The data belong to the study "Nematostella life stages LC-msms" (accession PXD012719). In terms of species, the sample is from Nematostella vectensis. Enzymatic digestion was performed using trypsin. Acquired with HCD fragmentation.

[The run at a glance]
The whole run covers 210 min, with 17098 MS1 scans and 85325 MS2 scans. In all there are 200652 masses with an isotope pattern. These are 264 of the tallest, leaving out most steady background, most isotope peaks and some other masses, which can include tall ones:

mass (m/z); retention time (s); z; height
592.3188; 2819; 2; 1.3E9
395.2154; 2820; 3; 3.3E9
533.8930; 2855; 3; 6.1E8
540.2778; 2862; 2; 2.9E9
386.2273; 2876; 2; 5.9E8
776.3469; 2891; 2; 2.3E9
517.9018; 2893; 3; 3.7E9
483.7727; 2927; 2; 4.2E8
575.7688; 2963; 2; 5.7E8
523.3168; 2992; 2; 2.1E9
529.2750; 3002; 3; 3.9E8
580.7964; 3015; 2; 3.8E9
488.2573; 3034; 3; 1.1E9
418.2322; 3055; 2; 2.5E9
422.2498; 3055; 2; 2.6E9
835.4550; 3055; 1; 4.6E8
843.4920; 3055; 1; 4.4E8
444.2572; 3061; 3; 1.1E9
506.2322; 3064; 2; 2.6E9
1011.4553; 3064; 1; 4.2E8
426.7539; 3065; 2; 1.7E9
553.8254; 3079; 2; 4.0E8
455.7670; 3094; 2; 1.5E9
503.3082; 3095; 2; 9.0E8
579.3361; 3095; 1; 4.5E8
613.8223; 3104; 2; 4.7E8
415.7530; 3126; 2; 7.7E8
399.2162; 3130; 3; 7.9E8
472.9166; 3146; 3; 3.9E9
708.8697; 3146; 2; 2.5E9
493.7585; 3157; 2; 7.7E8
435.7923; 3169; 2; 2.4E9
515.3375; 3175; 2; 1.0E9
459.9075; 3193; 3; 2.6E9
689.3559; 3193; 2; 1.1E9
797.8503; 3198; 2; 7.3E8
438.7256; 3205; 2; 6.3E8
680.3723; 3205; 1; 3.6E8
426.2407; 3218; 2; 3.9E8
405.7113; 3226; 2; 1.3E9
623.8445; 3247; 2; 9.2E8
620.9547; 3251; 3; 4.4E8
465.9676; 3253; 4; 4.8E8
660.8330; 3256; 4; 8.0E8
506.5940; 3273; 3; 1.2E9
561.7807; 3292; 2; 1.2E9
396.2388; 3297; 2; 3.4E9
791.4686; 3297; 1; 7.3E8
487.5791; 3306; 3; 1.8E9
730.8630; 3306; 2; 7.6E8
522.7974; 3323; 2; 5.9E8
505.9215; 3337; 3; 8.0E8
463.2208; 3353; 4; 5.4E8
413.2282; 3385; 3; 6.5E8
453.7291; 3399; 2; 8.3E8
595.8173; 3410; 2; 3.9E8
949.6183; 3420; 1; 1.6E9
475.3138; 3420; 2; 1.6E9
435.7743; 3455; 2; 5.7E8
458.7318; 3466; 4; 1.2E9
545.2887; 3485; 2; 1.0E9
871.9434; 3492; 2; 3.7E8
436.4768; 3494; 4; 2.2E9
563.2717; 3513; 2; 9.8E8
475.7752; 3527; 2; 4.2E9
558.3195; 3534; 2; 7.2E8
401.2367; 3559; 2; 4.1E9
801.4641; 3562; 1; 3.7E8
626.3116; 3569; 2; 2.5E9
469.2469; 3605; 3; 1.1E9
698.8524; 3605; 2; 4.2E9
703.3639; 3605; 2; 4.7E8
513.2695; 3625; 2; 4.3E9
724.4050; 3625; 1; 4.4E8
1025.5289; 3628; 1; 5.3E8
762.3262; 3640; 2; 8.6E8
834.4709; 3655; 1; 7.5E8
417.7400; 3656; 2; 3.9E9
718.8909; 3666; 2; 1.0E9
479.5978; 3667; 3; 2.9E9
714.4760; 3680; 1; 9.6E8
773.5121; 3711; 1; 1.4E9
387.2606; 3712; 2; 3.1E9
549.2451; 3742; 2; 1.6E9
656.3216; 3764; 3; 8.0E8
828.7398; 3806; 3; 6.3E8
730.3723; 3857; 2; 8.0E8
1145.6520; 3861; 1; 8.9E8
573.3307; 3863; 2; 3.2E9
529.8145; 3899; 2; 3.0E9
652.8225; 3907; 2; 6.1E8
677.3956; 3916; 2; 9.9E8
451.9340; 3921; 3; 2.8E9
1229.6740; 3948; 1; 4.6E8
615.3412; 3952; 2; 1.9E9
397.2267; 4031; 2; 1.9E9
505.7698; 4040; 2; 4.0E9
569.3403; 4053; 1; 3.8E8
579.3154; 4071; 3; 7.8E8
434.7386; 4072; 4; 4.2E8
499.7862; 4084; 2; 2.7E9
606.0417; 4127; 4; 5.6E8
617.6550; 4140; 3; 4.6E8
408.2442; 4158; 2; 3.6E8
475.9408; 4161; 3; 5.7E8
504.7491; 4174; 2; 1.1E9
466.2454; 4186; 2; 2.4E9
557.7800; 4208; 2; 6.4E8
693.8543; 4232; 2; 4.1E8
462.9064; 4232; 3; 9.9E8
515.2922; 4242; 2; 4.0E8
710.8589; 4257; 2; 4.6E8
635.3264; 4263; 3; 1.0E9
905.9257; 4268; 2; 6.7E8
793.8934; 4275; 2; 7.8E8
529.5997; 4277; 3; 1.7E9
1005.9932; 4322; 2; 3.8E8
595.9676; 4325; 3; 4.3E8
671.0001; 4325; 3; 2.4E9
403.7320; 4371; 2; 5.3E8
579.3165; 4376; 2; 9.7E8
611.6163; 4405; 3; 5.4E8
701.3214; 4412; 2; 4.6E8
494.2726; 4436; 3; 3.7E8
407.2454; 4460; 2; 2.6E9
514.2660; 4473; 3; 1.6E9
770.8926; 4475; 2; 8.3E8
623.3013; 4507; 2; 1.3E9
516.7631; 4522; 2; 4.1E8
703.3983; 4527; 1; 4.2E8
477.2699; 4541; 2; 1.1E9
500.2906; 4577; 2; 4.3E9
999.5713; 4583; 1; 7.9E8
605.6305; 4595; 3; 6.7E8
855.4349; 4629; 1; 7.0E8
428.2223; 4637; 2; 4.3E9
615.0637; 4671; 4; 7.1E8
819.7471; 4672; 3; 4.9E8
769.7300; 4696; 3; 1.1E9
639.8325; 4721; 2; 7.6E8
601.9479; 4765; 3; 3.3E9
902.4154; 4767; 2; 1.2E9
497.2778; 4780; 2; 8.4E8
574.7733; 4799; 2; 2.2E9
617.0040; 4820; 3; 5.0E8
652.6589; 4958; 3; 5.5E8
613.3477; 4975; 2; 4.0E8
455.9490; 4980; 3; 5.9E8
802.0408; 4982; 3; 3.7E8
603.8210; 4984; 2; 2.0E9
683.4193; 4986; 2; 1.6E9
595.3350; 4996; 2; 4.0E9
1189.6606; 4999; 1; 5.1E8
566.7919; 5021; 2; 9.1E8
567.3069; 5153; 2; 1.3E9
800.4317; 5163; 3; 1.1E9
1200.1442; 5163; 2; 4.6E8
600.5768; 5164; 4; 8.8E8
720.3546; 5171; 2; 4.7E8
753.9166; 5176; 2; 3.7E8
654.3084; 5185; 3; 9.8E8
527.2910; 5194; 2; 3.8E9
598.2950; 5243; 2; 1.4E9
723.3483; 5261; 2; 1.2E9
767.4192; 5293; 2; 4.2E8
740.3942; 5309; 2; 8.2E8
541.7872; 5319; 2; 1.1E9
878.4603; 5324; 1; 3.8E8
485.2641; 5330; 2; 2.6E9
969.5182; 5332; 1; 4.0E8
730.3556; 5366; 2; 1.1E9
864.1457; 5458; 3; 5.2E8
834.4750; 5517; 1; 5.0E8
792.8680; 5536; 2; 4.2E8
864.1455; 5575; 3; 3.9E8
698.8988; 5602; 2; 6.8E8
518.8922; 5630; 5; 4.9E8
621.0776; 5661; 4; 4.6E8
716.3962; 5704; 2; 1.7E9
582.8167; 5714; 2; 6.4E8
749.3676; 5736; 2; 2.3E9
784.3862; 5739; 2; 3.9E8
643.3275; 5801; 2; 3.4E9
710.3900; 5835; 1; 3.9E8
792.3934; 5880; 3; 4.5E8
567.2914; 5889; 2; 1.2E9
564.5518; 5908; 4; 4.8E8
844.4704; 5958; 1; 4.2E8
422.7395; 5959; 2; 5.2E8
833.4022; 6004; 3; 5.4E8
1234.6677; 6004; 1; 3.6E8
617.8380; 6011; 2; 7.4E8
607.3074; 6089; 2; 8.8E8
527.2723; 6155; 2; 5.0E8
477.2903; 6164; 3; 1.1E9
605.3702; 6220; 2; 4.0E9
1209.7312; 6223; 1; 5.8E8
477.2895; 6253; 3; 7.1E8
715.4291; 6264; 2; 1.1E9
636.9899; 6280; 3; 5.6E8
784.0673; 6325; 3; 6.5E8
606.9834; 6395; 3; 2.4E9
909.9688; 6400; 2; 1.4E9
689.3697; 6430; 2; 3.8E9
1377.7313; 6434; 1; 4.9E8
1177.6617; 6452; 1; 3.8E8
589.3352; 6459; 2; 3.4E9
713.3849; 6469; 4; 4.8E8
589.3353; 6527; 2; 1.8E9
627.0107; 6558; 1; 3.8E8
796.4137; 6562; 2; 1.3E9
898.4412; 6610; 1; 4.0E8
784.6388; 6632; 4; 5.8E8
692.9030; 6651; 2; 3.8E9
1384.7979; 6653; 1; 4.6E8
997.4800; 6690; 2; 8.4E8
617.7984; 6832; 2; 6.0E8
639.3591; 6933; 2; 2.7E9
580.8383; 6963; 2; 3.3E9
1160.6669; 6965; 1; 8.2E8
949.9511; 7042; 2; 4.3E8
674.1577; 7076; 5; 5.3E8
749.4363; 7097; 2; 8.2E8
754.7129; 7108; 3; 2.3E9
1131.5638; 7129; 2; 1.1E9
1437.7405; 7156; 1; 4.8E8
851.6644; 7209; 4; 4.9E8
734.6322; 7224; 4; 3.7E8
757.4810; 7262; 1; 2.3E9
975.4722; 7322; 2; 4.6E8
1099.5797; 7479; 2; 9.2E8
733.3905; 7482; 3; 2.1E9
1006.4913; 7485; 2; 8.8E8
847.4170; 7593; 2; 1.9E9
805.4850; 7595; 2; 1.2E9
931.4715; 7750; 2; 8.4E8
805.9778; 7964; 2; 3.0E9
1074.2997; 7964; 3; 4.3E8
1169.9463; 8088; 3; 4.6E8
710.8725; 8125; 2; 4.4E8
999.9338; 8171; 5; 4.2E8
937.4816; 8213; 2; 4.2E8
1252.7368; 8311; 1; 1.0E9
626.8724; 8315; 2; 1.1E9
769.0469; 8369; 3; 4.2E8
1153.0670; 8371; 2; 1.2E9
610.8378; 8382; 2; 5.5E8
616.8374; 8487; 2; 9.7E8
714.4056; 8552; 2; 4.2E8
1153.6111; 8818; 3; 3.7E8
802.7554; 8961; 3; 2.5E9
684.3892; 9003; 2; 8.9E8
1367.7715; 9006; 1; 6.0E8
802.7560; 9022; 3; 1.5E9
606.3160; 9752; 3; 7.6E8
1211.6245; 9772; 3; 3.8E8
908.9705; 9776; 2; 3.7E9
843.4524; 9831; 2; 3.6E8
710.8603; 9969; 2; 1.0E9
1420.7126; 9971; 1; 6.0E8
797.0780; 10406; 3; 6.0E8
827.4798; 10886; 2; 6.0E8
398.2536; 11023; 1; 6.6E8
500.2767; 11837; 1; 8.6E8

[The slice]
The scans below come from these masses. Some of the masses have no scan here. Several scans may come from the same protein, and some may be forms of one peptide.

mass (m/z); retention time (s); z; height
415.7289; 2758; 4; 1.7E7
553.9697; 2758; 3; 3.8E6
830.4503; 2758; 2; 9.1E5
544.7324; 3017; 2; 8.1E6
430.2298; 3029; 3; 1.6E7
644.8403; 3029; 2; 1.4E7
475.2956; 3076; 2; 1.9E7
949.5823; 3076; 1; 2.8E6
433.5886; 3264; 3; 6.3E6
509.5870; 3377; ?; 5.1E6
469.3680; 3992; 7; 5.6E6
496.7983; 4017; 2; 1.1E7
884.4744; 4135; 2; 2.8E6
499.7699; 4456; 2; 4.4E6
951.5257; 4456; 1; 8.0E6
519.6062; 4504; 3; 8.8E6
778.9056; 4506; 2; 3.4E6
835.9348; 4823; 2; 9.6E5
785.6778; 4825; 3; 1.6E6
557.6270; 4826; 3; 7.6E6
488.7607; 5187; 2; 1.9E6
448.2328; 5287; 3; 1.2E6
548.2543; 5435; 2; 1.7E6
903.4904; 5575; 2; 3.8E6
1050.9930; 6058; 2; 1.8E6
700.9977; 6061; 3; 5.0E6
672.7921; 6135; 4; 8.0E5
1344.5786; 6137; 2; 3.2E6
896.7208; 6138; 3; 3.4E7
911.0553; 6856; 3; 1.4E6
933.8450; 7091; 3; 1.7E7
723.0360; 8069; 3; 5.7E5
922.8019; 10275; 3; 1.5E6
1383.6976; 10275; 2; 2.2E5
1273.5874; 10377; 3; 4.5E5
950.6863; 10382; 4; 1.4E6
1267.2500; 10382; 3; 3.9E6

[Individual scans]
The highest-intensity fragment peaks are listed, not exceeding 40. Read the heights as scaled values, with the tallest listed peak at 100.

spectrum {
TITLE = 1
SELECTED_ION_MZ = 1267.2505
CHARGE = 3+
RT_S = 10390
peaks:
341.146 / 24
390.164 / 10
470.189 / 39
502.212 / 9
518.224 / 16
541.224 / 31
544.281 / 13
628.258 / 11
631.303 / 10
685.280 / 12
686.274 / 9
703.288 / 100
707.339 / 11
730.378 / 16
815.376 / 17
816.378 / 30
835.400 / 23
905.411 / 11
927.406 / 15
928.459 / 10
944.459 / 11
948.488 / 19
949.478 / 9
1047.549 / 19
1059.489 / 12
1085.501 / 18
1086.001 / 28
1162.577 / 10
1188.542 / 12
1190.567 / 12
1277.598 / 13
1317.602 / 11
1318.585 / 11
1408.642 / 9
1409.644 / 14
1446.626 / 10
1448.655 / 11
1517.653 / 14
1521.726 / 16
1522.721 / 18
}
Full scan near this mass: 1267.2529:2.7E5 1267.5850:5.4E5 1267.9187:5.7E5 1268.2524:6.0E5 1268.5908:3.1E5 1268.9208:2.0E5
Matched peaks:
- y7, 703.288
- y8 +L, 816.378
- y9 +K, 944.459
- y10 +D, 1059.489
- y11 +E, 1188.542
- y12 +E, 1317.602
- y13 +E, 1446.626
- y14 +A, 1517.653
- b5, 544.281
- b6 +Y, 707.339
- b7 +Q, 835.400
- b8 +L, 948.488
- b9 +V, 1047.549
- b10 +D, 1162.577
- b11 +D, 1277.598
- b12 +M, 1408.642
- b13 +I, 1521.726
- y7-H2O, 685.280
- y7-NH3, 686.274
- PNE internal, 341.146
- PEY internal, 390.164
- PNEE internal, 470.189
- EEDK internal, 502.212
- PEYQ internal, 518.224
- PNEEA internal, 541.224
- PNEEAS internal, 628.258
- PEYQL internal, 631.303
- PEYQLV internal, 730.378
- b12 isotope, 1409.644
- b13 isotope, 1522.721
Sequence: IGFPEYQLVDDMIQC[+57.0215]VNFLAEEEDKLPNEEASG
Est. probability: 99%
Not ruled out: none found
Protein: Arginine kinase 1 (NEMVEDRAFT_v1g79604, A7RER2)

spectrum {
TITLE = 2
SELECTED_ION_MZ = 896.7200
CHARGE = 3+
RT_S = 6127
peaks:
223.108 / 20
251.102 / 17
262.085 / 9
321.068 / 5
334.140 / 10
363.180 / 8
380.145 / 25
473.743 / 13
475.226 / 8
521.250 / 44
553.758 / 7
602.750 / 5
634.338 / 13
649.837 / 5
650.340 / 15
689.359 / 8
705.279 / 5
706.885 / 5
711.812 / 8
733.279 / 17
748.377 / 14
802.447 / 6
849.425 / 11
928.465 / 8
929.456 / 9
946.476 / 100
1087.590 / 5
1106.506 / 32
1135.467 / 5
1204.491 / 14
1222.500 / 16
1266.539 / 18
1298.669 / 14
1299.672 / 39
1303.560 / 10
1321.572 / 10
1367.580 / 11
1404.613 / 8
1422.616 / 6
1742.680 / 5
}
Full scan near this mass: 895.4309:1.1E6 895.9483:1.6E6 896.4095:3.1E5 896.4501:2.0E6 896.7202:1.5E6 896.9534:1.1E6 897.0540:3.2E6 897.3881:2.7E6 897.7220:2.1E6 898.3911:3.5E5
Matched peaks:
- y3 +GMR, 363.180
- y5 +GT, 521.250
- y6 +I, 634.338
- y7 +N, 748.377
- y8 +T, 849.425
- y9 +P, 946.476
- y9^2+, 473.743
- y10 +C[+57.0215], 1106.506
- y10^2+, 553.758
- y11 +C[+57.0215], 1266.539
- y12 +T, 1367.580
- b3 +DAF, 334.140
- b6 +MMH, 733.279
- b10, 1135.467
- b11 +S, 1222.500
- b12 +V, 1321.572
- b13 +T, 1422.616
- b13^2+, 711.812
- b15 +C[+57.0215]C[+57.0215], 1742.680
- y9-H2O, 928.465
- y9-NH3, 929.456
- b11-H2O, 1204.491
- b11-H2O^2+, 602.750
- b12-H2O, 1303.560
- b13-H2O, 1404.613
- TC[+57.0215] internal, 262.085
- C[+57.0215]C[+57.0215] internal, 321.068
Sequence: DAFMMHPTFGSVTC[+57.0215]C[+57.0215]PTNIGTGMR
Est. probability: 99%
Not ruled out: none found
Protein: Arginine kinase 1 (NEMVEDRAFT_v1g79604, A7RER2)

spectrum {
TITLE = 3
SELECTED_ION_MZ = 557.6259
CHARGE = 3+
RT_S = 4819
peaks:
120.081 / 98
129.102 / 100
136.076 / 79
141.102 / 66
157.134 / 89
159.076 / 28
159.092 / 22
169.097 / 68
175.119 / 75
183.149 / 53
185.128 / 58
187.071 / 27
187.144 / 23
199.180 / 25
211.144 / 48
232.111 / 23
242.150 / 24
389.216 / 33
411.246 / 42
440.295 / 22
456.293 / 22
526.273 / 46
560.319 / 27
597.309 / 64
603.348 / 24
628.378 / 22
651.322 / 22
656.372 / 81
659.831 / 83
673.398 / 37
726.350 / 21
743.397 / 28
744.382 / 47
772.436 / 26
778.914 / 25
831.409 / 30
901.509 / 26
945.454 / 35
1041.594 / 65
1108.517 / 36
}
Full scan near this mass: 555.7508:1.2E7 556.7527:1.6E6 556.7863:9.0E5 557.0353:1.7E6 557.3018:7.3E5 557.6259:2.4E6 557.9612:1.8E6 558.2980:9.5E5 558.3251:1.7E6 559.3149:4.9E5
Matched peaks:
- y1 +R, 175.119
- y3 +VH, 411.246
- y4 +D, 526.273
- y5 +A, 597.309
- y6 +F, 744.382
- y7 +S, 831.409
- y8 +N, 945.454
- y9 +Y, 1108.517
- y11^2+ +PL, 659.831
- b2 +IA, 185.128
- y11-NH3^2+, 651.322
- a2, 157.134
- AP-CO internal, 141.102
- AD-CO internal, 159.076
- AP internal, 169.097
- PL-CO internal, 183.149
- AD internal, 187.071
- PL internal, 211.144
- immonium F, 120.081
- immonium Y, 136.076
Sequence: IAPAPLYNSFADVHR
Est. probability: 99%
Not ruled out: none found
Protein: Kynureninase (kynu, A7SCH8)

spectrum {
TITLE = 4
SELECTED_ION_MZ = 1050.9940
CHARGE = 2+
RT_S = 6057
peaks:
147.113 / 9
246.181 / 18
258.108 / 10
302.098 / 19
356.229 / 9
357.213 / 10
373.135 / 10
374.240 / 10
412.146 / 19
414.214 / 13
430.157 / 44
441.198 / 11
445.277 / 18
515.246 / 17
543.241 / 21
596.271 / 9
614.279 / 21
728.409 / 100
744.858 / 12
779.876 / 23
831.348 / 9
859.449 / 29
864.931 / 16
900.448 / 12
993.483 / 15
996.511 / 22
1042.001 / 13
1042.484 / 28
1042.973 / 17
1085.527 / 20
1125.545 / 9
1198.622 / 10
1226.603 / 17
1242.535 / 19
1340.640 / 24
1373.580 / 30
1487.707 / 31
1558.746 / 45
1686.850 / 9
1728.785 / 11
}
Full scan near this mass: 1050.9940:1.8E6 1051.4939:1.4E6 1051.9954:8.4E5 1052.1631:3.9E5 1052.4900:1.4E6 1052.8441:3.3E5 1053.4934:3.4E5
Matched peaks:
- y1 +K, 147.113
- y2 +V, 246.181
- y3 +Q, 374.240
- y4 +A, 445.277
- y6 +PW, 728.409
- y7 +M, 859.449
- y8 +H, 996.511
- y9 +E, 1125.545
- y10 +T, 1226.603
- y11 +N, 1340.640
- y12 +F, 1487.707
- y13 +A, 1558.746
- y13^2+, 779.876
- y15^2+ +GI, 864.931
- y16^2+ +A, 900.448
- y18^2+ +GE, 993.483
- b3 +DGE, 302.098
- b4 +A, 373.135
- b5 +G, 430.157
- b6 +I, 543.241
- b7 +A, 614.279
- b12, 1242.535
- b13 +M, 1373.580
- y3-H2O, 356.229
- y3-NH3, 357.213
- b5-H2O, 412.146
- b7-H2O, 596.271
- a6, 515.246
- parent-NH3^2+, 1042.484
- GEA internal, 258.108
Sequence: DGEAGIAFNTEHMPWAQVK
Est. probability: 99%
Not ruled out: none found
Protein: Uncharacterized protein (NEMVEDRAFT_v1g160405, A7RM62)

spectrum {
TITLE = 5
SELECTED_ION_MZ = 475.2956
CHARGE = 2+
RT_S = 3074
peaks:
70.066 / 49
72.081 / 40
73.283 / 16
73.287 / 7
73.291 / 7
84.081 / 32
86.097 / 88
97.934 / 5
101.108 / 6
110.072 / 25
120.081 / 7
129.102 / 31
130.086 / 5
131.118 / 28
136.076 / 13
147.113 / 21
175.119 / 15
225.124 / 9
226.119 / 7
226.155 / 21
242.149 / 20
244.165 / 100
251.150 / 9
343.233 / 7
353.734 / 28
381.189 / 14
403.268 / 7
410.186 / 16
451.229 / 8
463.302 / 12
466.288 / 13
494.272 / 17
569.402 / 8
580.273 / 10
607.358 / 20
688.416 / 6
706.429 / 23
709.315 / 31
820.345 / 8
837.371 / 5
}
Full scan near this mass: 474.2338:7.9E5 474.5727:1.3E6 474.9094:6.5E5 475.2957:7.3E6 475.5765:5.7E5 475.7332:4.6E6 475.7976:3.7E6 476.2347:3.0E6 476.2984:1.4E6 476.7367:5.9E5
Matched peaks:
- y1 +K, 147.113
- y2 +P, 244.165
- y3 +V, 343.233
- y5 +IL, 569.402
- y6^2+ +H, 353.734
- y7^2+ +V, 403.268
- b4, 381.189
- b5 +I, 494.272
- b6 +L, 607.358
- b7 +V, 706.429
- y1-H2O, 129.102
- y1-NH3, 130.086
- y2-H2O, 226.155
- b3-H2O, 226.119
- b7-H2O, 688.416
- parent-H2O^2+, 466.288
- HI internal, 251.150
- VHIL internal, 463.302
- immonium P, 70.066
- immonium V, 72.081
- immonium K-NH3, 84.081
- immonium L/I, 86.097
- immonium K, 101.108
- immonium H, 110.072
Sequence: GSVHILVPK
Est. probability: 99%
Not ruled out: none found
Protein: Arginine kinase 1 (NEMVEDRAFT_v1g79604, A7RER2)

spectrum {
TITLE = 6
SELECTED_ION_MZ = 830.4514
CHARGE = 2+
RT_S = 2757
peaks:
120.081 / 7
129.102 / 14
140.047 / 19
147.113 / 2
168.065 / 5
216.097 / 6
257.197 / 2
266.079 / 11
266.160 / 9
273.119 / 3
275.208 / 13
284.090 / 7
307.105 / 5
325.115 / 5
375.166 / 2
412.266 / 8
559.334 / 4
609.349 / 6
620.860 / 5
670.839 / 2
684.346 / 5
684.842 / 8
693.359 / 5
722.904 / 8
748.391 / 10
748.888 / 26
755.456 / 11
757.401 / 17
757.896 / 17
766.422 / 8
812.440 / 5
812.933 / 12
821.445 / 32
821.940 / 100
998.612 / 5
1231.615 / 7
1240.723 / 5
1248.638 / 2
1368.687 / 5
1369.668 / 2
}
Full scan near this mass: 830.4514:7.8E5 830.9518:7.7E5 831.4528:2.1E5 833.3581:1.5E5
Matched peaks:
- y1 +K, 147.113
- y2 +K, 275.208
- y3 +H, 412.266
- y4 +F, 559.334
- y6 +PV, 755.456
- y8 +TK[+14.0157], 998.612
- y11 +GGQ, 1240.723
- y11^2+, 620.860
- y13^2+ +GF, 722.904
- y14^2+ +S, 766.422
- b2 +QS, 216.097
- b3 +G, 273.119
- b12, 1248.638
- b14^2+ +HK, 757.401
- y1-H2O, 129.102
- y2-H2O, 257.197
- b12-NH3, 1231.615
- b13-H2O^2+, 684.346
- b13-NH3^2+, 684.842
- b14-H2O^2+, 748.391
- b14-NH3^2+, 748.888
- parent-H2O^2+, 821.445
- parent-NH3^2+, 821.940
- HK internal, 266.160
- PVFHK internal, 609.349
- immonium F, 120.081
Sequence: QSGFGGQTK[+14.0157]PVFHKK
Est. probability: 90%
Not ruled out: none found
Protein: 60S ribosomal protein L44 (NEMVEDRAFT_v1g188356, A7SD22)

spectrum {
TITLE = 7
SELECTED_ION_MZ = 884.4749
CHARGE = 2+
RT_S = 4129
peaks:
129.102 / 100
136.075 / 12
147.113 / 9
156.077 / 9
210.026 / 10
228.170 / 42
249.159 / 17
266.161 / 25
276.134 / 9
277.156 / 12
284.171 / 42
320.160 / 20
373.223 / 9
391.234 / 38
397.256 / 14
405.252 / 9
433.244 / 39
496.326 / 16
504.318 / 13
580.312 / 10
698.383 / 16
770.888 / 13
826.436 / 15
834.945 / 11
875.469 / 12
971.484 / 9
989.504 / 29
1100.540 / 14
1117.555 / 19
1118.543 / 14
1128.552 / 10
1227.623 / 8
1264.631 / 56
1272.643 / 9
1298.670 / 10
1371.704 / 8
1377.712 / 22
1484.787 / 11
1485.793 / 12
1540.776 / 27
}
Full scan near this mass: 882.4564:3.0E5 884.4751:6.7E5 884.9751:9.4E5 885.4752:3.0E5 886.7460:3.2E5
Matched peaks:
- y10, 1128.552
- y11 +V, 1227.623
- y12 +A, 1298.670
- parent-H2O^2+, 875.469
Sequence: KELVAVESDSEPVPIR
Est. probability: 60%
Not ruled out: anything else (40%)
Protein: Uncharacterized protein (NEMVEDRAFT_v1g100451, A7S119), if the peptide is right

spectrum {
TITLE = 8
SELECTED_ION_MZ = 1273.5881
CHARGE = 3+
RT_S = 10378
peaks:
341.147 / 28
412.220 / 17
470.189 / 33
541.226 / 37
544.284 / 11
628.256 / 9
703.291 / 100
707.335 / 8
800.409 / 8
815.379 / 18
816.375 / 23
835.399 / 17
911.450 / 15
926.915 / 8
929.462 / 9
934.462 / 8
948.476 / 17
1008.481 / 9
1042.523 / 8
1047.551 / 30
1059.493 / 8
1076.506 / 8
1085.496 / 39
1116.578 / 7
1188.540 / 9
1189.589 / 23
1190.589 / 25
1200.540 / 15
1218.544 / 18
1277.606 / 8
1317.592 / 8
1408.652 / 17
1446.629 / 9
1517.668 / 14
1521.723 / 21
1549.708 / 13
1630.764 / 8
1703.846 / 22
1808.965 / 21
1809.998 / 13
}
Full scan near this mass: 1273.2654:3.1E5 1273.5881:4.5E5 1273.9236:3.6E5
Matched peaks:
- y7, 703.291
- y8 +L, 816.375
- y10 +DK, 1059.493
- y11 +E, 1188.540
- y12 +E, 1317.592
- y13 +E, 1446.629
- y14 +A, 1517.668
- y15 +L, 1630.764
- b5, 544.284
- b6 +Y, 707.335
- b7 +Q, 835.399
- b8 +L, 948.476
- b9 +V, 1047.551
- b11 +DD, 1277.606
- PNE internal, 341.147
- PNEE internal, 470.189
- PNEEA internal, 541.226
- PNEEAS internal, 628.256
Sequence: IGFPEYQLVDDM[+15.9949]IQC[+57.0215]VNFLAEEEDKLPNEEASG via the M+3 peak
Est. probability: 85%
Not ruled out: anything else (15%)
Protein: Arginine kinase 1 (NEMVEDRAFT_v1g79604, A7RER2)

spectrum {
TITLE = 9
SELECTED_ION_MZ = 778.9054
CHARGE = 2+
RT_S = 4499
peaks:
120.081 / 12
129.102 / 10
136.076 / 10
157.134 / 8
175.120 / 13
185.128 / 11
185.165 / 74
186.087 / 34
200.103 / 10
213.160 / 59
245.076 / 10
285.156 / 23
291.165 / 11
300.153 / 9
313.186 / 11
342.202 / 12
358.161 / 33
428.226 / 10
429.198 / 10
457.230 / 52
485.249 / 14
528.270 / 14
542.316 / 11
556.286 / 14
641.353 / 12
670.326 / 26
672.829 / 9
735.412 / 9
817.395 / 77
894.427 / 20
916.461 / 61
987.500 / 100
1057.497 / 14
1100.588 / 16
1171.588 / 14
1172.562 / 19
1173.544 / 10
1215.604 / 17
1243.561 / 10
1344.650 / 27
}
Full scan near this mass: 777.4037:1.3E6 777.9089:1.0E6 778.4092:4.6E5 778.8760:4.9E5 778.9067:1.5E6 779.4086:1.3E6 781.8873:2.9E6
Matched peaks:
- y3 +GSK, 291.165
- y4 +H, 428.226
- y5 +G, 485.249
- y6 +A, 556.286
- y7 +N, 670.326
- y8 +F, 817.395
- y9 +V, 916.461
- y10 +A, 987.500
- y11 +I, 1100.588
- y12 +D, 1215.604
- y13 +E, 1344.650
- y13^2+, 672.829
- b2 +VL, 213.160
- b3 +E, 342.202
- b4 +D, 457.230
- b6 +IA, 641.353
- y1-H2O, 129.102
- a2, 185.165
- IA-CO internal, 157.134
- IA internal, 185.128
- NA internal, 186.087
- ED internal, 245.076
- DIA internal, 300.153
- LED internal, 358.161
- EDIA internal, 429.198
- immonium F, 120.081
Sequence: VLEDIAVFNAGHGSK
Est. probability: 99%
Not ruled out: none found
Protein: Uncharacterized protein (NEMVEDRAFT_v1g160405, A7RM62)

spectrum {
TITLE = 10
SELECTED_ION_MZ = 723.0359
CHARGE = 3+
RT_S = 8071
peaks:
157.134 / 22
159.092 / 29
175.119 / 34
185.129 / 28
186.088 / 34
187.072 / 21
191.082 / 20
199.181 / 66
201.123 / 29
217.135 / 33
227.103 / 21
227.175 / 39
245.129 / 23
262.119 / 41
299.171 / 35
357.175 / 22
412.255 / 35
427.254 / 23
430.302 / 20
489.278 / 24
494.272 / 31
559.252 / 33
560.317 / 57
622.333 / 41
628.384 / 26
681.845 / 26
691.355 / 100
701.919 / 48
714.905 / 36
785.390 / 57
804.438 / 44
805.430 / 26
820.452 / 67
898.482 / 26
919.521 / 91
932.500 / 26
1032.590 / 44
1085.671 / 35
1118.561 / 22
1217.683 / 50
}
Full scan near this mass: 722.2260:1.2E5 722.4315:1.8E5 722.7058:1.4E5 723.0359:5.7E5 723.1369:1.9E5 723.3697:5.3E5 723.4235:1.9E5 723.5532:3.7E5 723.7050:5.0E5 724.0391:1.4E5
Matched peaks:
- y1 +R, 175.119
- y4 +NIS, 489.278
- y5 +A, 560.317
- y6 +M, 691.355
- y7 +L, 804.438
- y8 +Q, 932.500
- y10 +GE, 1118.561
- y12^2+ +PF, 681.845
- ANI internal, 299.171
- NEL internal, 357.175
- PFGEQ internal, 559.252
Sequence: ITSFNELPFGEQLMANISR
Est. probability: 90%
Not ruled out: none found
Protein: RNA helicase (J7GY52)

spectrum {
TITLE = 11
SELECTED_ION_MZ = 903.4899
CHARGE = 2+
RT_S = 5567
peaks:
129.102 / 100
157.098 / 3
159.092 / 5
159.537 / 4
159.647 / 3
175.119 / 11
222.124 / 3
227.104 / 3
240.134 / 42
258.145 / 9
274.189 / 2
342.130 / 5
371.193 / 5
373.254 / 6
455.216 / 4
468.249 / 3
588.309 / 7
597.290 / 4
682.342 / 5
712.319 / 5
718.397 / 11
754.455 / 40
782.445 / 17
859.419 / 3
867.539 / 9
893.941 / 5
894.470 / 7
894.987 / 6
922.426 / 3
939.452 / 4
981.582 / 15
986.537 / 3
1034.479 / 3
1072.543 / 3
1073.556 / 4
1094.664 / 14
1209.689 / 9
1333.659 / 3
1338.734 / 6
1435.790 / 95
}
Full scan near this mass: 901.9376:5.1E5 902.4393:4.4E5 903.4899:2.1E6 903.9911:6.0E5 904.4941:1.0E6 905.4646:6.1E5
Matched peaks:
- y1 +R, 175.119
- y2 +V, 274.189
- y3 +V, 373.254
- y7, 754.455
- y8 +L, 867.539
- y9 +N, 981.582
- y10 +L, 1094.664
- y11 +D, 1209.689
- y12 +E, 1338.734
- y13 +P, 1435.790
- y13^2+, 718.397
- y14^2+ +K, 782.445
- b3 +[+42.0106]-AEK, 371.193
- b4 +P, 468.249
- b5 +E, 597.290
- b6 +D, 712.319
- parent-NH3^2+, 894.987
- PE internal, 227.104
- EK-H2O internal, 240.134
- EK internal, 258.145
- PED internal, 342.130
- PEDL internal, 455.216
- PEDLNL internal, 682.342
Sequence: [+42.0106]-AEKPEDLNLPNAVVVR
Est. probability: 99%
Not ruled out: none found
Protein: DNA polymerase epsilon subunit 3 (NEMVEDRAFT_v1g170236, A7SG28)

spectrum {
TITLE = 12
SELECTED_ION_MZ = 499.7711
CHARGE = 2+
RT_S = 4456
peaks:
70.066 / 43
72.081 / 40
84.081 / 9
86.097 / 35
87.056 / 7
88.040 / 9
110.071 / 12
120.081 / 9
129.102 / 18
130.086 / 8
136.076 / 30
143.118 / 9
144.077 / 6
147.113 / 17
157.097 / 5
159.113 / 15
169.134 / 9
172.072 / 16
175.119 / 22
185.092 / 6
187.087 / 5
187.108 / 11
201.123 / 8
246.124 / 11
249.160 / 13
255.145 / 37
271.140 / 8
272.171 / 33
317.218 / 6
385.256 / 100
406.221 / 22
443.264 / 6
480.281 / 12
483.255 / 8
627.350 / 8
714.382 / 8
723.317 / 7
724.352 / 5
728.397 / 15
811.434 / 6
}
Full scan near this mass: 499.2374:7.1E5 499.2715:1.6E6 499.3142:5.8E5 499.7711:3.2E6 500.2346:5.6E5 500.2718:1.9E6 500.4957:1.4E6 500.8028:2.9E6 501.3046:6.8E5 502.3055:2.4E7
Matched peaks:
- y1 +K, 147.113
- y3 +GL, 317.218
- y4 +Y, 480.281
- y5 +F, 627.350
- y6 +T, 728.397
- b2 +NG, 172.072
- b3 +V, 271.140
- y1-H2O, 129.102
- y1-NH3, 130.086
- a1, 87.056
- a2, 144.077
- immonium V, 72.081
- immonium K-NH3, 84.081
- immonium L/I, 86.097
- immonium F, 120.081
- immonium Y, 136.076
Sequence: NGVTFYGLK
Est. probability: 99%
Not ruled out: none found
Protein: Uncharacterized protein (NEMVEDRAFT_v1g160405, A7RM62)

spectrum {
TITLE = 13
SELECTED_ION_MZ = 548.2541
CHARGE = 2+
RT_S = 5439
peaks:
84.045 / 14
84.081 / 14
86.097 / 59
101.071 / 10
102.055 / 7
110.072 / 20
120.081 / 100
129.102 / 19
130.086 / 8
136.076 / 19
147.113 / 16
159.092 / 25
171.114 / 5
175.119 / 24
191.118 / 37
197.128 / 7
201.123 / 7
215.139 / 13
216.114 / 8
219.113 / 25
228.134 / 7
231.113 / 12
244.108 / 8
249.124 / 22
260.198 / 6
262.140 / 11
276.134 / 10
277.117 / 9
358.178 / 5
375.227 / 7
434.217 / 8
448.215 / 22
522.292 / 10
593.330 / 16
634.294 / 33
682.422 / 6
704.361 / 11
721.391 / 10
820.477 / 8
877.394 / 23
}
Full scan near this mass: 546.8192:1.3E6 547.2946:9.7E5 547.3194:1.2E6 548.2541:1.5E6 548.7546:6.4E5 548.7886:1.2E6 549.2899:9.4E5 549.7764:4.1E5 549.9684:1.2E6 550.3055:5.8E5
Matched peaks:
- y1 +R, 175.119
- y4 +GTD, 448.215
- y5 +W, 634.294
- y7 +GW, 877.394
- b2 +FA, 219.113
- b3 +G, 276.134
- a2, 191.118
- GW-CO internal, 216.114
- GW internal, 244.108
- immonium F, 120.081
- immonium W, 159.092
Sequence: FAGWWGTDR
Est. probability: 99%
Not ruled out: none found
Protein: Kynureninase (kynu, A7SCH8)

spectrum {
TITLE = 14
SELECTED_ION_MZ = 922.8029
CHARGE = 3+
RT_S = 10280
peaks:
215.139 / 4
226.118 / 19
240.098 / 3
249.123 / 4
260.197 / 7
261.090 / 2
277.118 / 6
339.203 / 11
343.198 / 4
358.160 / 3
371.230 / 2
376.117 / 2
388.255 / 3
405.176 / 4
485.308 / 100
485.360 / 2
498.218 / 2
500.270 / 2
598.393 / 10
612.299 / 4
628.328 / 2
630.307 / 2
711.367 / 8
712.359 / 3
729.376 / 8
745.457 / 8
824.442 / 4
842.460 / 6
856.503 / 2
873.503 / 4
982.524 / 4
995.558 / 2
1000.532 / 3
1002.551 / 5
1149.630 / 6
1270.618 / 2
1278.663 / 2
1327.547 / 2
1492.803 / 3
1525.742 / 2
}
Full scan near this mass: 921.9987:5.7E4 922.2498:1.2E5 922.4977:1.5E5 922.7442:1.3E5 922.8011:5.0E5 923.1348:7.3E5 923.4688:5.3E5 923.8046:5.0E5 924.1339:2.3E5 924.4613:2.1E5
Matched peaks:
- y2 +LK, 260.197
- y3 +Q, 388.255
- y4 +P, 485.308
- y5 +I, 598.393
- y6 +F, 745.457
- y8 +EQ, 1002.551
- y9 +F, 1149.630
- y10 +E, 1278.663
- b2 +TL, 215.139
- b3 +Q, 343.198
- b6 +ATD, 630.307
- b7 +V, 729.376
- b8 +I, 842.460
- b10 +SA, 1000.532
- y3-NH3, 371.230
- y7-NH3, 856.503
- b6-H2O, 612.299
- b7-H2O, 711.367
- b7-NH3, 712.359
- b8-H2O, 824.442
- b10-H2O, 982.524
- PQ internal, 226.118
- EF-CO internal, 249.123
- ME internal, 261.090
- EF internal, 277.118
- IPQ internal, 339.203
- LED internal, 358.160
- EDM internal, 376.117
- FEQ internal, 405.176
Sequence: TLQATDVISALEDMEFEQFIPQLK
Est. probability: 99%
Not ruled out: none found
Protein: DNA polymerase epsilon subunit 3 (NEMVEDRAFT_v1g170236, A7SG28)

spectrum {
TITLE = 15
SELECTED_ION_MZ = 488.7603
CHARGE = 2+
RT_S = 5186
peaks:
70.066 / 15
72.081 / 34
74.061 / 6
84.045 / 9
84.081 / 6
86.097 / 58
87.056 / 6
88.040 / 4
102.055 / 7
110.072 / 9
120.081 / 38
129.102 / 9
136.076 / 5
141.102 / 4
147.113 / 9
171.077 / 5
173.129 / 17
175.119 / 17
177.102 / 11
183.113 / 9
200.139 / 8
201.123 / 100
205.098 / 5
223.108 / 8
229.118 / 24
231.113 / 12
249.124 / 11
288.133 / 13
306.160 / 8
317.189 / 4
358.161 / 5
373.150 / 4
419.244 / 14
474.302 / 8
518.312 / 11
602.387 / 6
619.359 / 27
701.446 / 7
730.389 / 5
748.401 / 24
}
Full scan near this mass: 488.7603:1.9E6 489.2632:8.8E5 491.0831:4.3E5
Matched peaks:
- y1 +R, 175.119
- y2 +M, 306.160
- y3 +I, 419.244
- y4 +V, 518.312
- y5 +T, 619.359
- y6 +E, 748.401
- b2 +DL, 229.118
- b3 +E, 358.161
- y6-H2O, 730.389
- a1, 88.040
- a2, 201.123
- immonium V, 72.081
- immonium T, 74.061
- immonium E-H2O, 84.045
- immonium L/I, 86.097
- immonium E, 102.055
Sequence: DLETVIMR
Est. probability: 99%
Not ruled out: none found
Protein: sn-1-specific diacylglycerol lipase (NEMVEDRAFT_v1g93878, A7RUI5)

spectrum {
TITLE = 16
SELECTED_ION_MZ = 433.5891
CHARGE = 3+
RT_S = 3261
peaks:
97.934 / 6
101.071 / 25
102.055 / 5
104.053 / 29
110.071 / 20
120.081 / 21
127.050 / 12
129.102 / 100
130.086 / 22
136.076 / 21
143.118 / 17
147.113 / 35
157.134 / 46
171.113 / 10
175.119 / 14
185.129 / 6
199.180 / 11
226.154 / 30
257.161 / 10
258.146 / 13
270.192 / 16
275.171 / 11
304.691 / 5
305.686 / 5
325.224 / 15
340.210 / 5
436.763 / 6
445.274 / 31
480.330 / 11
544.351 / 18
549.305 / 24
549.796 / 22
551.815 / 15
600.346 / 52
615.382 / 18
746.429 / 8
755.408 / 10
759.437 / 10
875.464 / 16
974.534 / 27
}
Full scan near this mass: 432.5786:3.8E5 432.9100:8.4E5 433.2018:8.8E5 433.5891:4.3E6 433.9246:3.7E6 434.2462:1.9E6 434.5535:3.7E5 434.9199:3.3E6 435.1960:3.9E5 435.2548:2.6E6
Matched peaks:
- y1 +K, 147.113
- y6, 759.437
- y7^2+ +L, 436.763
- y1-H2O, 129.102
- y1-NH3, 130.086
- a2, 101.071
Sequence: AGLQGLGWKQIK
Est. probability: 40%
Not ruled out: QGDLLLNRIQK via the M+1 peak (15%); AGLQGLGWKIQK (15%); anything else (30%)
Protein: Protein MMS22-like N-terminal domain-containing protein (NEMVEDRAFT_v1g112797, A7SC31), if the peptide is right

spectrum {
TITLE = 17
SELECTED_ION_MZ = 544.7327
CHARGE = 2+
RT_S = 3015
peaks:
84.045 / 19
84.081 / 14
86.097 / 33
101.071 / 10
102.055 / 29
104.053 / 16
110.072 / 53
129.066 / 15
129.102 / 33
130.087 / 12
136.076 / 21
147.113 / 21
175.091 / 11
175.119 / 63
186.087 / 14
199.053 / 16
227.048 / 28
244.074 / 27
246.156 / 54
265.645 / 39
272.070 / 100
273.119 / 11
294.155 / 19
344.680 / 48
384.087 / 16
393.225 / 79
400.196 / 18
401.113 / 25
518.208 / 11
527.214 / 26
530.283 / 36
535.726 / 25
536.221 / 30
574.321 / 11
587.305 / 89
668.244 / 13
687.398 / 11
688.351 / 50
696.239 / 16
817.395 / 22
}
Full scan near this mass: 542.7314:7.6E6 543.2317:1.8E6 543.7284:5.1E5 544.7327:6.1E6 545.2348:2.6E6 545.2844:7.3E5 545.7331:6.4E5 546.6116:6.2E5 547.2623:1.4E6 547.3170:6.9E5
Matched peaks:
- y1 +R, 175.119
- y2 +A, 246.156
- y3 +F, 393.225
- y4 +H, 530.283
- y4^2+, 265.645
- y5 +G, 587.305
- y5^2+, 294.155
- b2 +[+26.0157]-C[+57.0215]G, 244.074
- b6, 696.239
- a6, 668.244
- parent-H2O^2+, 535.726
- parent-NH3^2+, 536.221
- immonium E-H2O, 84.045
- immonium E, 102.055
- immonium H, 110.072
Sequence: [+26.0157]-C[+57.0215]GEEGHFAR
Est. probability: 85%
Not ruled out: anything else (15%)
Protein: RNA helicase (J7GY52)

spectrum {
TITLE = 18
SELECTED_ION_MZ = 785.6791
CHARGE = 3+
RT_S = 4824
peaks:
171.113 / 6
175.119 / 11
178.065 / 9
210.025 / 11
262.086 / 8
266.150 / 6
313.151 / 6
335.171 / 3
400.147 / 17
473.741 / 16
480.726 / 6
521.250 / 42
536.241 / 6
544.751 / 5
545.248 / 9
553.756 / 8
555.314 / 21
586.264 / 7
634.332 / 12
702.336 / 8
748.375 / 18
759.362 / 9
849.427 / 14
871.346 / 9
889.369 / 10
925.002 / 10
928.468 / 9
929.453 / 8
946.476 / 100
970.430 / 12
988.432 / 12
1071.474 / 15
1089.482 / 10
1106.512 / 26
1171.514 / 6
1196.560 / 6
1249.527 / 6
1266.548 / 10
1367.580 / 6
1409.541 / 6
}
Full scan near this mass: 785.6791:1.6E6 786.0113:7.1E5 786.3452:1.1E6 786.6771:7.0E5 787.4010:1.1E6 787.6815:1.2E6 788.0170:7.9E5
Relative to scan 2, the neutral mass is about 333.12 Da lighter. Recurring here: scan 2's y7, y8, y9, y9^2+, y10, y10^2+, y11 and y12. Shifted by that mass, divided by the ion's charge: that scan's b6 to 400.147 (b3 here), b11 to 889.369 (b8 here), b12 to 988.432 (b9 here), b13 to 1089.482 (b10 here), b13^2+ to 545.248 (b10^2+ here).
Matched peaks:
- y1 +R, 175.119
- y5, 521.250
- y6 +I, 634.332
- y7 +N, 748.375
- y8 +T, 849.427
- y9 +P, 946.476
- y9^2+, 473.741
- y10 +C[+57.0215], 1106.512
- y10^2+, 553.756
- y11 +C[+57.0215], 1266.548
- y12 +T, 1367.580
- b3 +MMH, 400.147
- b8, 889.369
- b9 +V, 988.432
- b10 +T, 1089.482
- b10^2+, 545.248
- b11 +C[+57.0215], 1249.527
- b12 +C[+57.0215], 1409.541
- y9-H2O, 928.468
- y9-NH3, 929.453
- y10-H2O^2+, 544.751
- b9-H2O, 970.430
- b10-H2O, 1071.474
- b10-H2O^2+, 536.241
- IG internal, 171.113
- TC[+57.0215] internal, 262.086
- PTN internal, 313.151
Sequence: MMHPTFGSVTC[+57.0215]C[+57.0215]PTNIGTGMR
Est. probability: 99%
Not ruled out: none found
Protein: Arginine kinase 1 (NEMVEDRAFT_v1g79604, A7RER2)

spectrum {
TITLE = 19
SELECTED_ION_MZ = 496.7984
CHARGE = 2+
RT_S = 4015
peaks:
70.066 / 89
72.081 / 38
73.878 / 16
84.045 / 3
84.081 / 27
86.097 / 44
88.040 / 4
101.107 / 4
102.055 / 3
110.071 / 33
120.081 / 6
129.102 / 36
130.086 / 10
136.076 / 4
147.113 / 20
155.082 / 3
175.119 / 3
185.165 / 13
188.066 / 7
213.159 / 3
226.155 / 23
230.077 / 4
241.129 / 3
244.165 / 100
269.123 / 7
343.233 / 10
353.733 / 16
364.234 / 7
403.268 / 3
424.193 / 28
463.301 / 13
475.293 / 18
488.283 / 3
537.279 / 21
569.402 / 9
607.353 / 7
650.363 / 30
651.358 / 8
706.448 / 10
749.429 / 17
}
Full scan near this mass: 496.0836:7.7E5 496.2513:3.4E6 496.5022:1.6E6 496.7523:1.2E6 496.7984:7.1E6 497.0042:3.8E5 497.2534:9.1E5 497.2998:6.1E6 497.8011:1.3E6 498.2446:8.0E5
Compared with scan 5, the neutral mass is about 43.01 Da heavier. Recurring here: scan 5's y1, y2, y3, y5, y6^2+ and y7^2+. Moved by the same mass: scan 5's b4 to 424.193, b5 to 537.279, b6 to 650.363, b7 to 749.429.
Matched peaks:
- y1 +K, 147.113
- y2 +P, 244.165
- y3 +V, 343.233
- y5 +IL, 569.402
- y6^2+ +H, 353.733
- y7^2+ +V, 403.268
- b2 +[+43.0058]-GS, 188.066
- b4 +VH, 424.193
- b5 +I, 537.279
- b6 +L, 650.363
- b7 +V, 749.429
- y1-H2O, 129.102
- y1-NH3, 130.086
- y2-H2O, 226.155
- b3-H2O, 269.123
- parent-NH3^2+, 488.283
- LV-CO internal, 185.165
- LV internal, 213.159
- HIL internal, 364.234
- VHIL internal, 463.301
- immonium P, 70.066
- immonium V, 72.081
- immonium K-NH3, 84.081
- immonium L/I, 86.097
- immonium K, 101.107
- immonium H, 110.071
Sequence: [+43.0058]-GSVHILVPK
Est. probability: 80%
Not ruled out: anything else (20%)
Protein: Arginine kinase 1 (NEMVEDRAFT_v1g79604, A7RER2), if the peptide is right

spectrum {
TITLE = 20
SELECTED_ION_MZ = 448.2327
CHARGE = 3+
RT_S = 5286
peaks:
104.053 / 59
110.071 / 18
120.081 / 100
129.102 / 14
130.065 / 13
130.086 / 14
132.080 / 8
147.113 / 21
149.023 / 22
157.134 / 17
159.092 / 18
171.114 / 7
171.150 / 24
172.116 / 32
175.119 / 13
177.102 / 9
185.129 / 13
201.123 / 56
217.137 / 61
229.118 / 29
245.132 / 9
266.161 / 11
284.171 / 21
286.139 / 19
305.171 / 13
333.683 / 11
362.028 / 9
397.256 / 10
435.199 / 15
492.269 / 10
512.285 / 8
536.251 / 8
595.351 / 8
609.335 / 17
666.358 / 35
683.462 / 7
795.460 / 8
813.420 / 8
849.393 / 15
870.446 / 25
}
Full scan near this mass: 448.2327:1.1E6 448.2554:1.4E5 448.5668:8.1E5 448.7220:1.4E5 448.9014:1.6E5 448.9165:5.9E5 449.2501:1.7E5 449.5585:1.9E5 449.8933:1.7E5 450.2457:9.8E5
Matched peaks:
- y1 +K, 147.113
- y2 +H, 284.171
- y3 +I, 397.256
- y4 +D, 512.285
- y5 +P, 609.335
- y5^2+, 305.171
- y6 +G, 666.358
- y6^2+, 333.683
- y7 +F, 813.420
- y8 +G, 870.446
- y9^2+ +L, 492.269
- b2 +ML, 245.132
- y1-H2O, 129.102
- y1-NH3, 130.086
- y2-H2O, 266.161
- a2, 217.137
- LG internal, 171.114
- LD-CO internal, 201.123
- LD internal, 229.118
- DLG internal, 286.139
- immonium M, 104.053
- immonium H, 110.071
- immonium F, 120.081
Sequence: MLDLGFGPDIHK
Est. probability: 99%
Not ruled out: none found
Protein: RNA helicase (J7GY52)

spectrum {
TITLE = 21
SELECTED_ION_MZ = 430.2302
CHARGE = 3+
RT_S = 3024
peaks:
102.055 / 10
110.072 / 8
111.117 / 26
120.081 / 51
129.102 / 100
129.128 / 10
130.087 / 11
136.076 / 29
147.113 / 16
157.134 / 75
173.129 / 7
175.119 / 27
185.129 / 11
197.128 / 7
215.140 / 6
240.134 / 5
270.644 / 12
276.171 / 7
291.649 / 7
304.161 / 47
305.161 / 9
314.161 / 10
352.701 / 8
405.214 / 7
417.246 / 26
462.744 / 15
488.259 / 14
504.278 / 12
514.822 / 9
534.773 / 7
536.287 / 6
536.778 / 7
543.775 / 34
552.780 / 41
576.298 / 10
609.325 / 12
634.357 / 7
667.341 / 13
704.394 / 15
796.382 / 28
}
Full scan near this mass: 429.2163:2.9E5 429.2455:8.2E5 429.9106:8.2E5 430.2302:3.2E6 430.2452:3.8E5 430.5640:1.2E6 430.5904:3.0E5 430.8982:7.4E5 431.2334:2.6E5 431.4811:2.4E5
Matched peaks:
- y1 +K, 147.113
- y6, 576.298
- y7 +K, 704.394
- y7^2+, 352.701
- y10^2+ +DGV, 488.259
- y11^2+ +E, 552.780
- y12^2+ +I, 609.325
- b2 +AI, 185.129
- y1-H2O, 129.102
- y1-NH3, 130.087
- y11-H2O^2+, 543.775
- a2, 157.134
- immonium E, 102.055
Sequence: AIEDGVKEATGAK
Est. probability: 99%
Not ruled out: none found
Protein: Arginine kinase 1 (NEMVEDRAFT_v1g79604, A7RER2)

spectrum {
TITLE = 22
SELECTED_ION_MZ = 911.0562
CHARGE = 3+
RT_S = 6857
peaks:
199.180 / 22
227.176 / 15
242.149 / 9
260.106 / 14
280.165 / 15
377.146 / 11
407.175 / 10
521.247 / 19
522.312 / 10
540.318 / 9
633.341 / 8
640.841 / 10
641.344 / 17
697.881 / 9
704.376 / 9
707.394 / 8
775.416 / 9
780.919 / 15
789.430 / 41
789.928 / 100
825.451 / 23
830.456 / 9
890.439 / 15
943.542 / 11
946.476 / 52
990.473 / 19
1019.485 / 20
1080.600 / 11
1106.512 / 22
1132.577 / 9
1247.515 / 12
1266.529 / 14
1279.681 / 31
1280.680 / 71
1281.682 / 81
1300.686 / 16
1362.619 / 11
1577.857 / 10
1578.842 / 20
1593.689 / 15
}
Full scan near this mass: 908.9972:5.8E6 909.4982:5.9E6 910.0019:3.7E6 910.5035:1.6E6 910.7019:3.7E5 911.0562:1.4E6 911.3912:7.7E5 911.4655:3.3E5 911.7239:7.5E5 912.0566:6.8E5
Matched peaks:
- y5, 521.247
- y9, 946.476
- y10 +C[+57.0215], 1106.512
- y11 +C[+57.0215], 1266.529
- b3 +[+43.0058]-DAF, 377.146
- y15-NH3, 1593.689
- b11-H2O, 1247.515
Sequence: [+43.0058]-DAFMMHPTFGSVTC[+57.0215]C[+57.0215]PTNIGTGMR
Est. probability: 30%
Not ruled out: anything else (70%)
Protein: Arginine kinase 1 (NEMVEDRAFT_v1g79604, A7RER2), if the peptide is right

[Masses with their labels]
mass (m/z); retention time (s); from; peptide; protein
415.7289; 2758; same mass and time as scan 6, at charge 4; QSGFGGQTK[+14.0157]PVFHKK; 60S ribosomal protein L44 (A7SD22)
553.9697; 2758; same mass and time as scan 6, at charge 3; QSGFGGQTK[+14.0157]PVFHKK; 60S ribosomal protein L44 (A7SD22)
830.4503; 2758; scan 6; QSGFGGQTK[+14.0157]PVFHKK; 60S ribosomal protein L44 (A7SD22)
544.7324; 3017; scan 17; [+26.0157]-C[+57.0215]GEEGHFAR; RNA helicase (J7GY52)
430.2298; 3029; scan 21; AIEDGVKEATGAK; Arginine kinase 1 (A7RER2)
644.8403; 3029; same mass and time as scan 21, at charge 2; AIEDGVKEATGAK; Arginine kinase 1 (A7RER2)
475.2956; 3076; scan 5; GSVHILVPK; Arginine kinase 1 (A7RER2)
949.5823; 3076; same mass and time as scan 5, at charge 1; GSVHILVPK; Arginine kinase 1 (A7RER2)
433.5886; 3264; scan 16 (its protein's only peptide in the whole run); AGLQGLGWKQIK (only a guess); Protein MMS22-like N-terminal domain-containing protein (A7SC31), if the peptide is right (rests on one peptide)
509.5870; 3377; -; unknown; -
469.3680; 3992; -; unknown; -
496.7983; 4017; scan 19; [+43.0058]-GSVHILVPK (uncertain); Arginine kinase 1 (A7RER2), if the peptide is right
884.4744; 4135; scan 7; KELVAVESDSEPVPIR (uncertain); Uncharacterized protein (A7S119), if the peptide is right
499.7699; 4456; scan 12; NGVTFYGLK; Uncharacterized protein (A7RM62)
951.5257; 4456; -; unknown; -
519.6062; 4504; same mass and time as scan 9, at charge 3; VLEDIAVFNAGHGSK; Uncharacterized protein (A7RM62)
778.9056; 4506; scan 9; VLEDIAVFNAGHGSK; Uncharacterized protein (A7RM62)
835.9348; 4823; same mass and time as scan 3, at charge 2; IAPAPLYNSFADVHR; kynu
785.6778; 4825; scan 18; MMHPTFGSVTC[+57.0215]C[+57.0215]PTNIGTGMR; Arginine kinase 1 (A7RER2)
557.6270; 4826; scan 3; IAPAPLYNSFADVHR; kynu
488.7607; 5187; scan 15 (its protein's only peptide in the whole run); DLETVIMR; sn-1-specific diacylglycerol lipase (A7RUI5) (rests on one peptide)
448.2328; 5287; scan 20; MLDLGFGPDIHK; RNA helicase (J7GY52)
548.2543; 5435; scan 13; FAGWWGTDR; kynu
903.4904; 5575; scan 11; [+42.0106]-AEKPEDLNLPNAVVVR; DNA polymerase epsilon subunit 3 (A7SG28)
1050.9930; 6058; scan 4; DGEAGIAFNTEHMPWAQVK; Uncharacterized protein (A7RM62)
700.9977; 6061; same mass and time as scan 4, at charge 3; DGEAGIAFNTEHMPWAQVK; Uncharacterized protein (A7RM62)
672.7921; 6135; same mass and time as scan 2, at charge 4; DAFMMHPTFGSVTC[+57.0215]C[+57.0215]PTNIGTGMR; Arginine kinase 1 (A7RER2)
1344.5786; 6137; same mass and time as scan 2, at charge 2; DAFMMHPTFGSVTC[+57.0215]C[+57.0215]PTNIGTGMR; Arginine kinase 1 (A7RER2)
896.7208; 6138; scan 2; DAFMMHPTFGSVTC[+57.0215]C[+57.0215]PTNIGTGMR; Arginine kinase 1 (A7RER2)
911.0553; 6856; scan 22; [+43.0058]-DAFMMHPTFGSVTC[+57.0215]C[+57.0215]PTNIGTGMR (only a guess); Arginine kinase 1 (A7RER2), if the peptide is right
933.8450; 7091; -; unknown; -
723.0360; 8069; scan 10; ITSFNELPFGEQLMANISR; RNA helicase (J7GY52)
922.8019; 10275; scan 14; TLQATDVISALEDMEFEQFIPQLK; DNA polymerase epsilon subunit 3 (A7SG28)
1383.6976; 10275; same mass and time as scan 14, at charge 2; TLQATDVISALEDMEFEQFIPQLK; DNA polymerase epsilon subunit 3 (A7SG28)
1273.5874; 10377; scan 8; IGFPEYQLVDDM[+15.9949]IQC[+57.0215]VNFLAEEEDKLPNEEASG via the M+3 peak; Arginine kinase 1 (A7RER2)
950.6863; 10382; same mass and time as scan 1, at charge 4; IGFPEYQLVDDMIQC[+57.0215]VNFLAEEEDKLPNEEASG; Arginine kinase 1 (A7RER2)
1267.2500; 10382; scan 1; IGFPEYQLVDDMIQC[+57.0215]VNFLAEEEDKLPNEEASG; Arginine kinase 1 (A7RER2)

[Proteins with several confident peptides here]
- Scans 1, 2, 5, 8, 18 and 21: 5 peptides of Arginine kinase 1 (NEMVEDRAFT_v1g79604, A7RER2). These scans cover residues 276-321 and 364-396 of its 396 residues. Scans 19 and 22 may belong here too.
- Scans 3 and 13: 2 peptides of Kynureninase (kynu, A7SCH8). These scans cover residues 299-307 and 435-449 of its 465 residues.
- Scans 4, 9 and 12: 3 peptides of Uncharacterized protein (NEMVEDRAFT_v1g160405, A7RM62). These scans cover residues 65-79 and 286-313 of its 380 residues.
- Scans 10, 17 and 20: 3 peptides of RNA helicase (J7GY52). These scans cover residues 200-208, 447-465 and 607-618 of its 906 residues.
- Scans 11 and 14: 2 peptides of DNA polymerase epsilon subunit 3 (NEMVEDRAFT_v1g170236, A7SG28). These scans cover residues 2-17 and 63-86 of its 149 residues.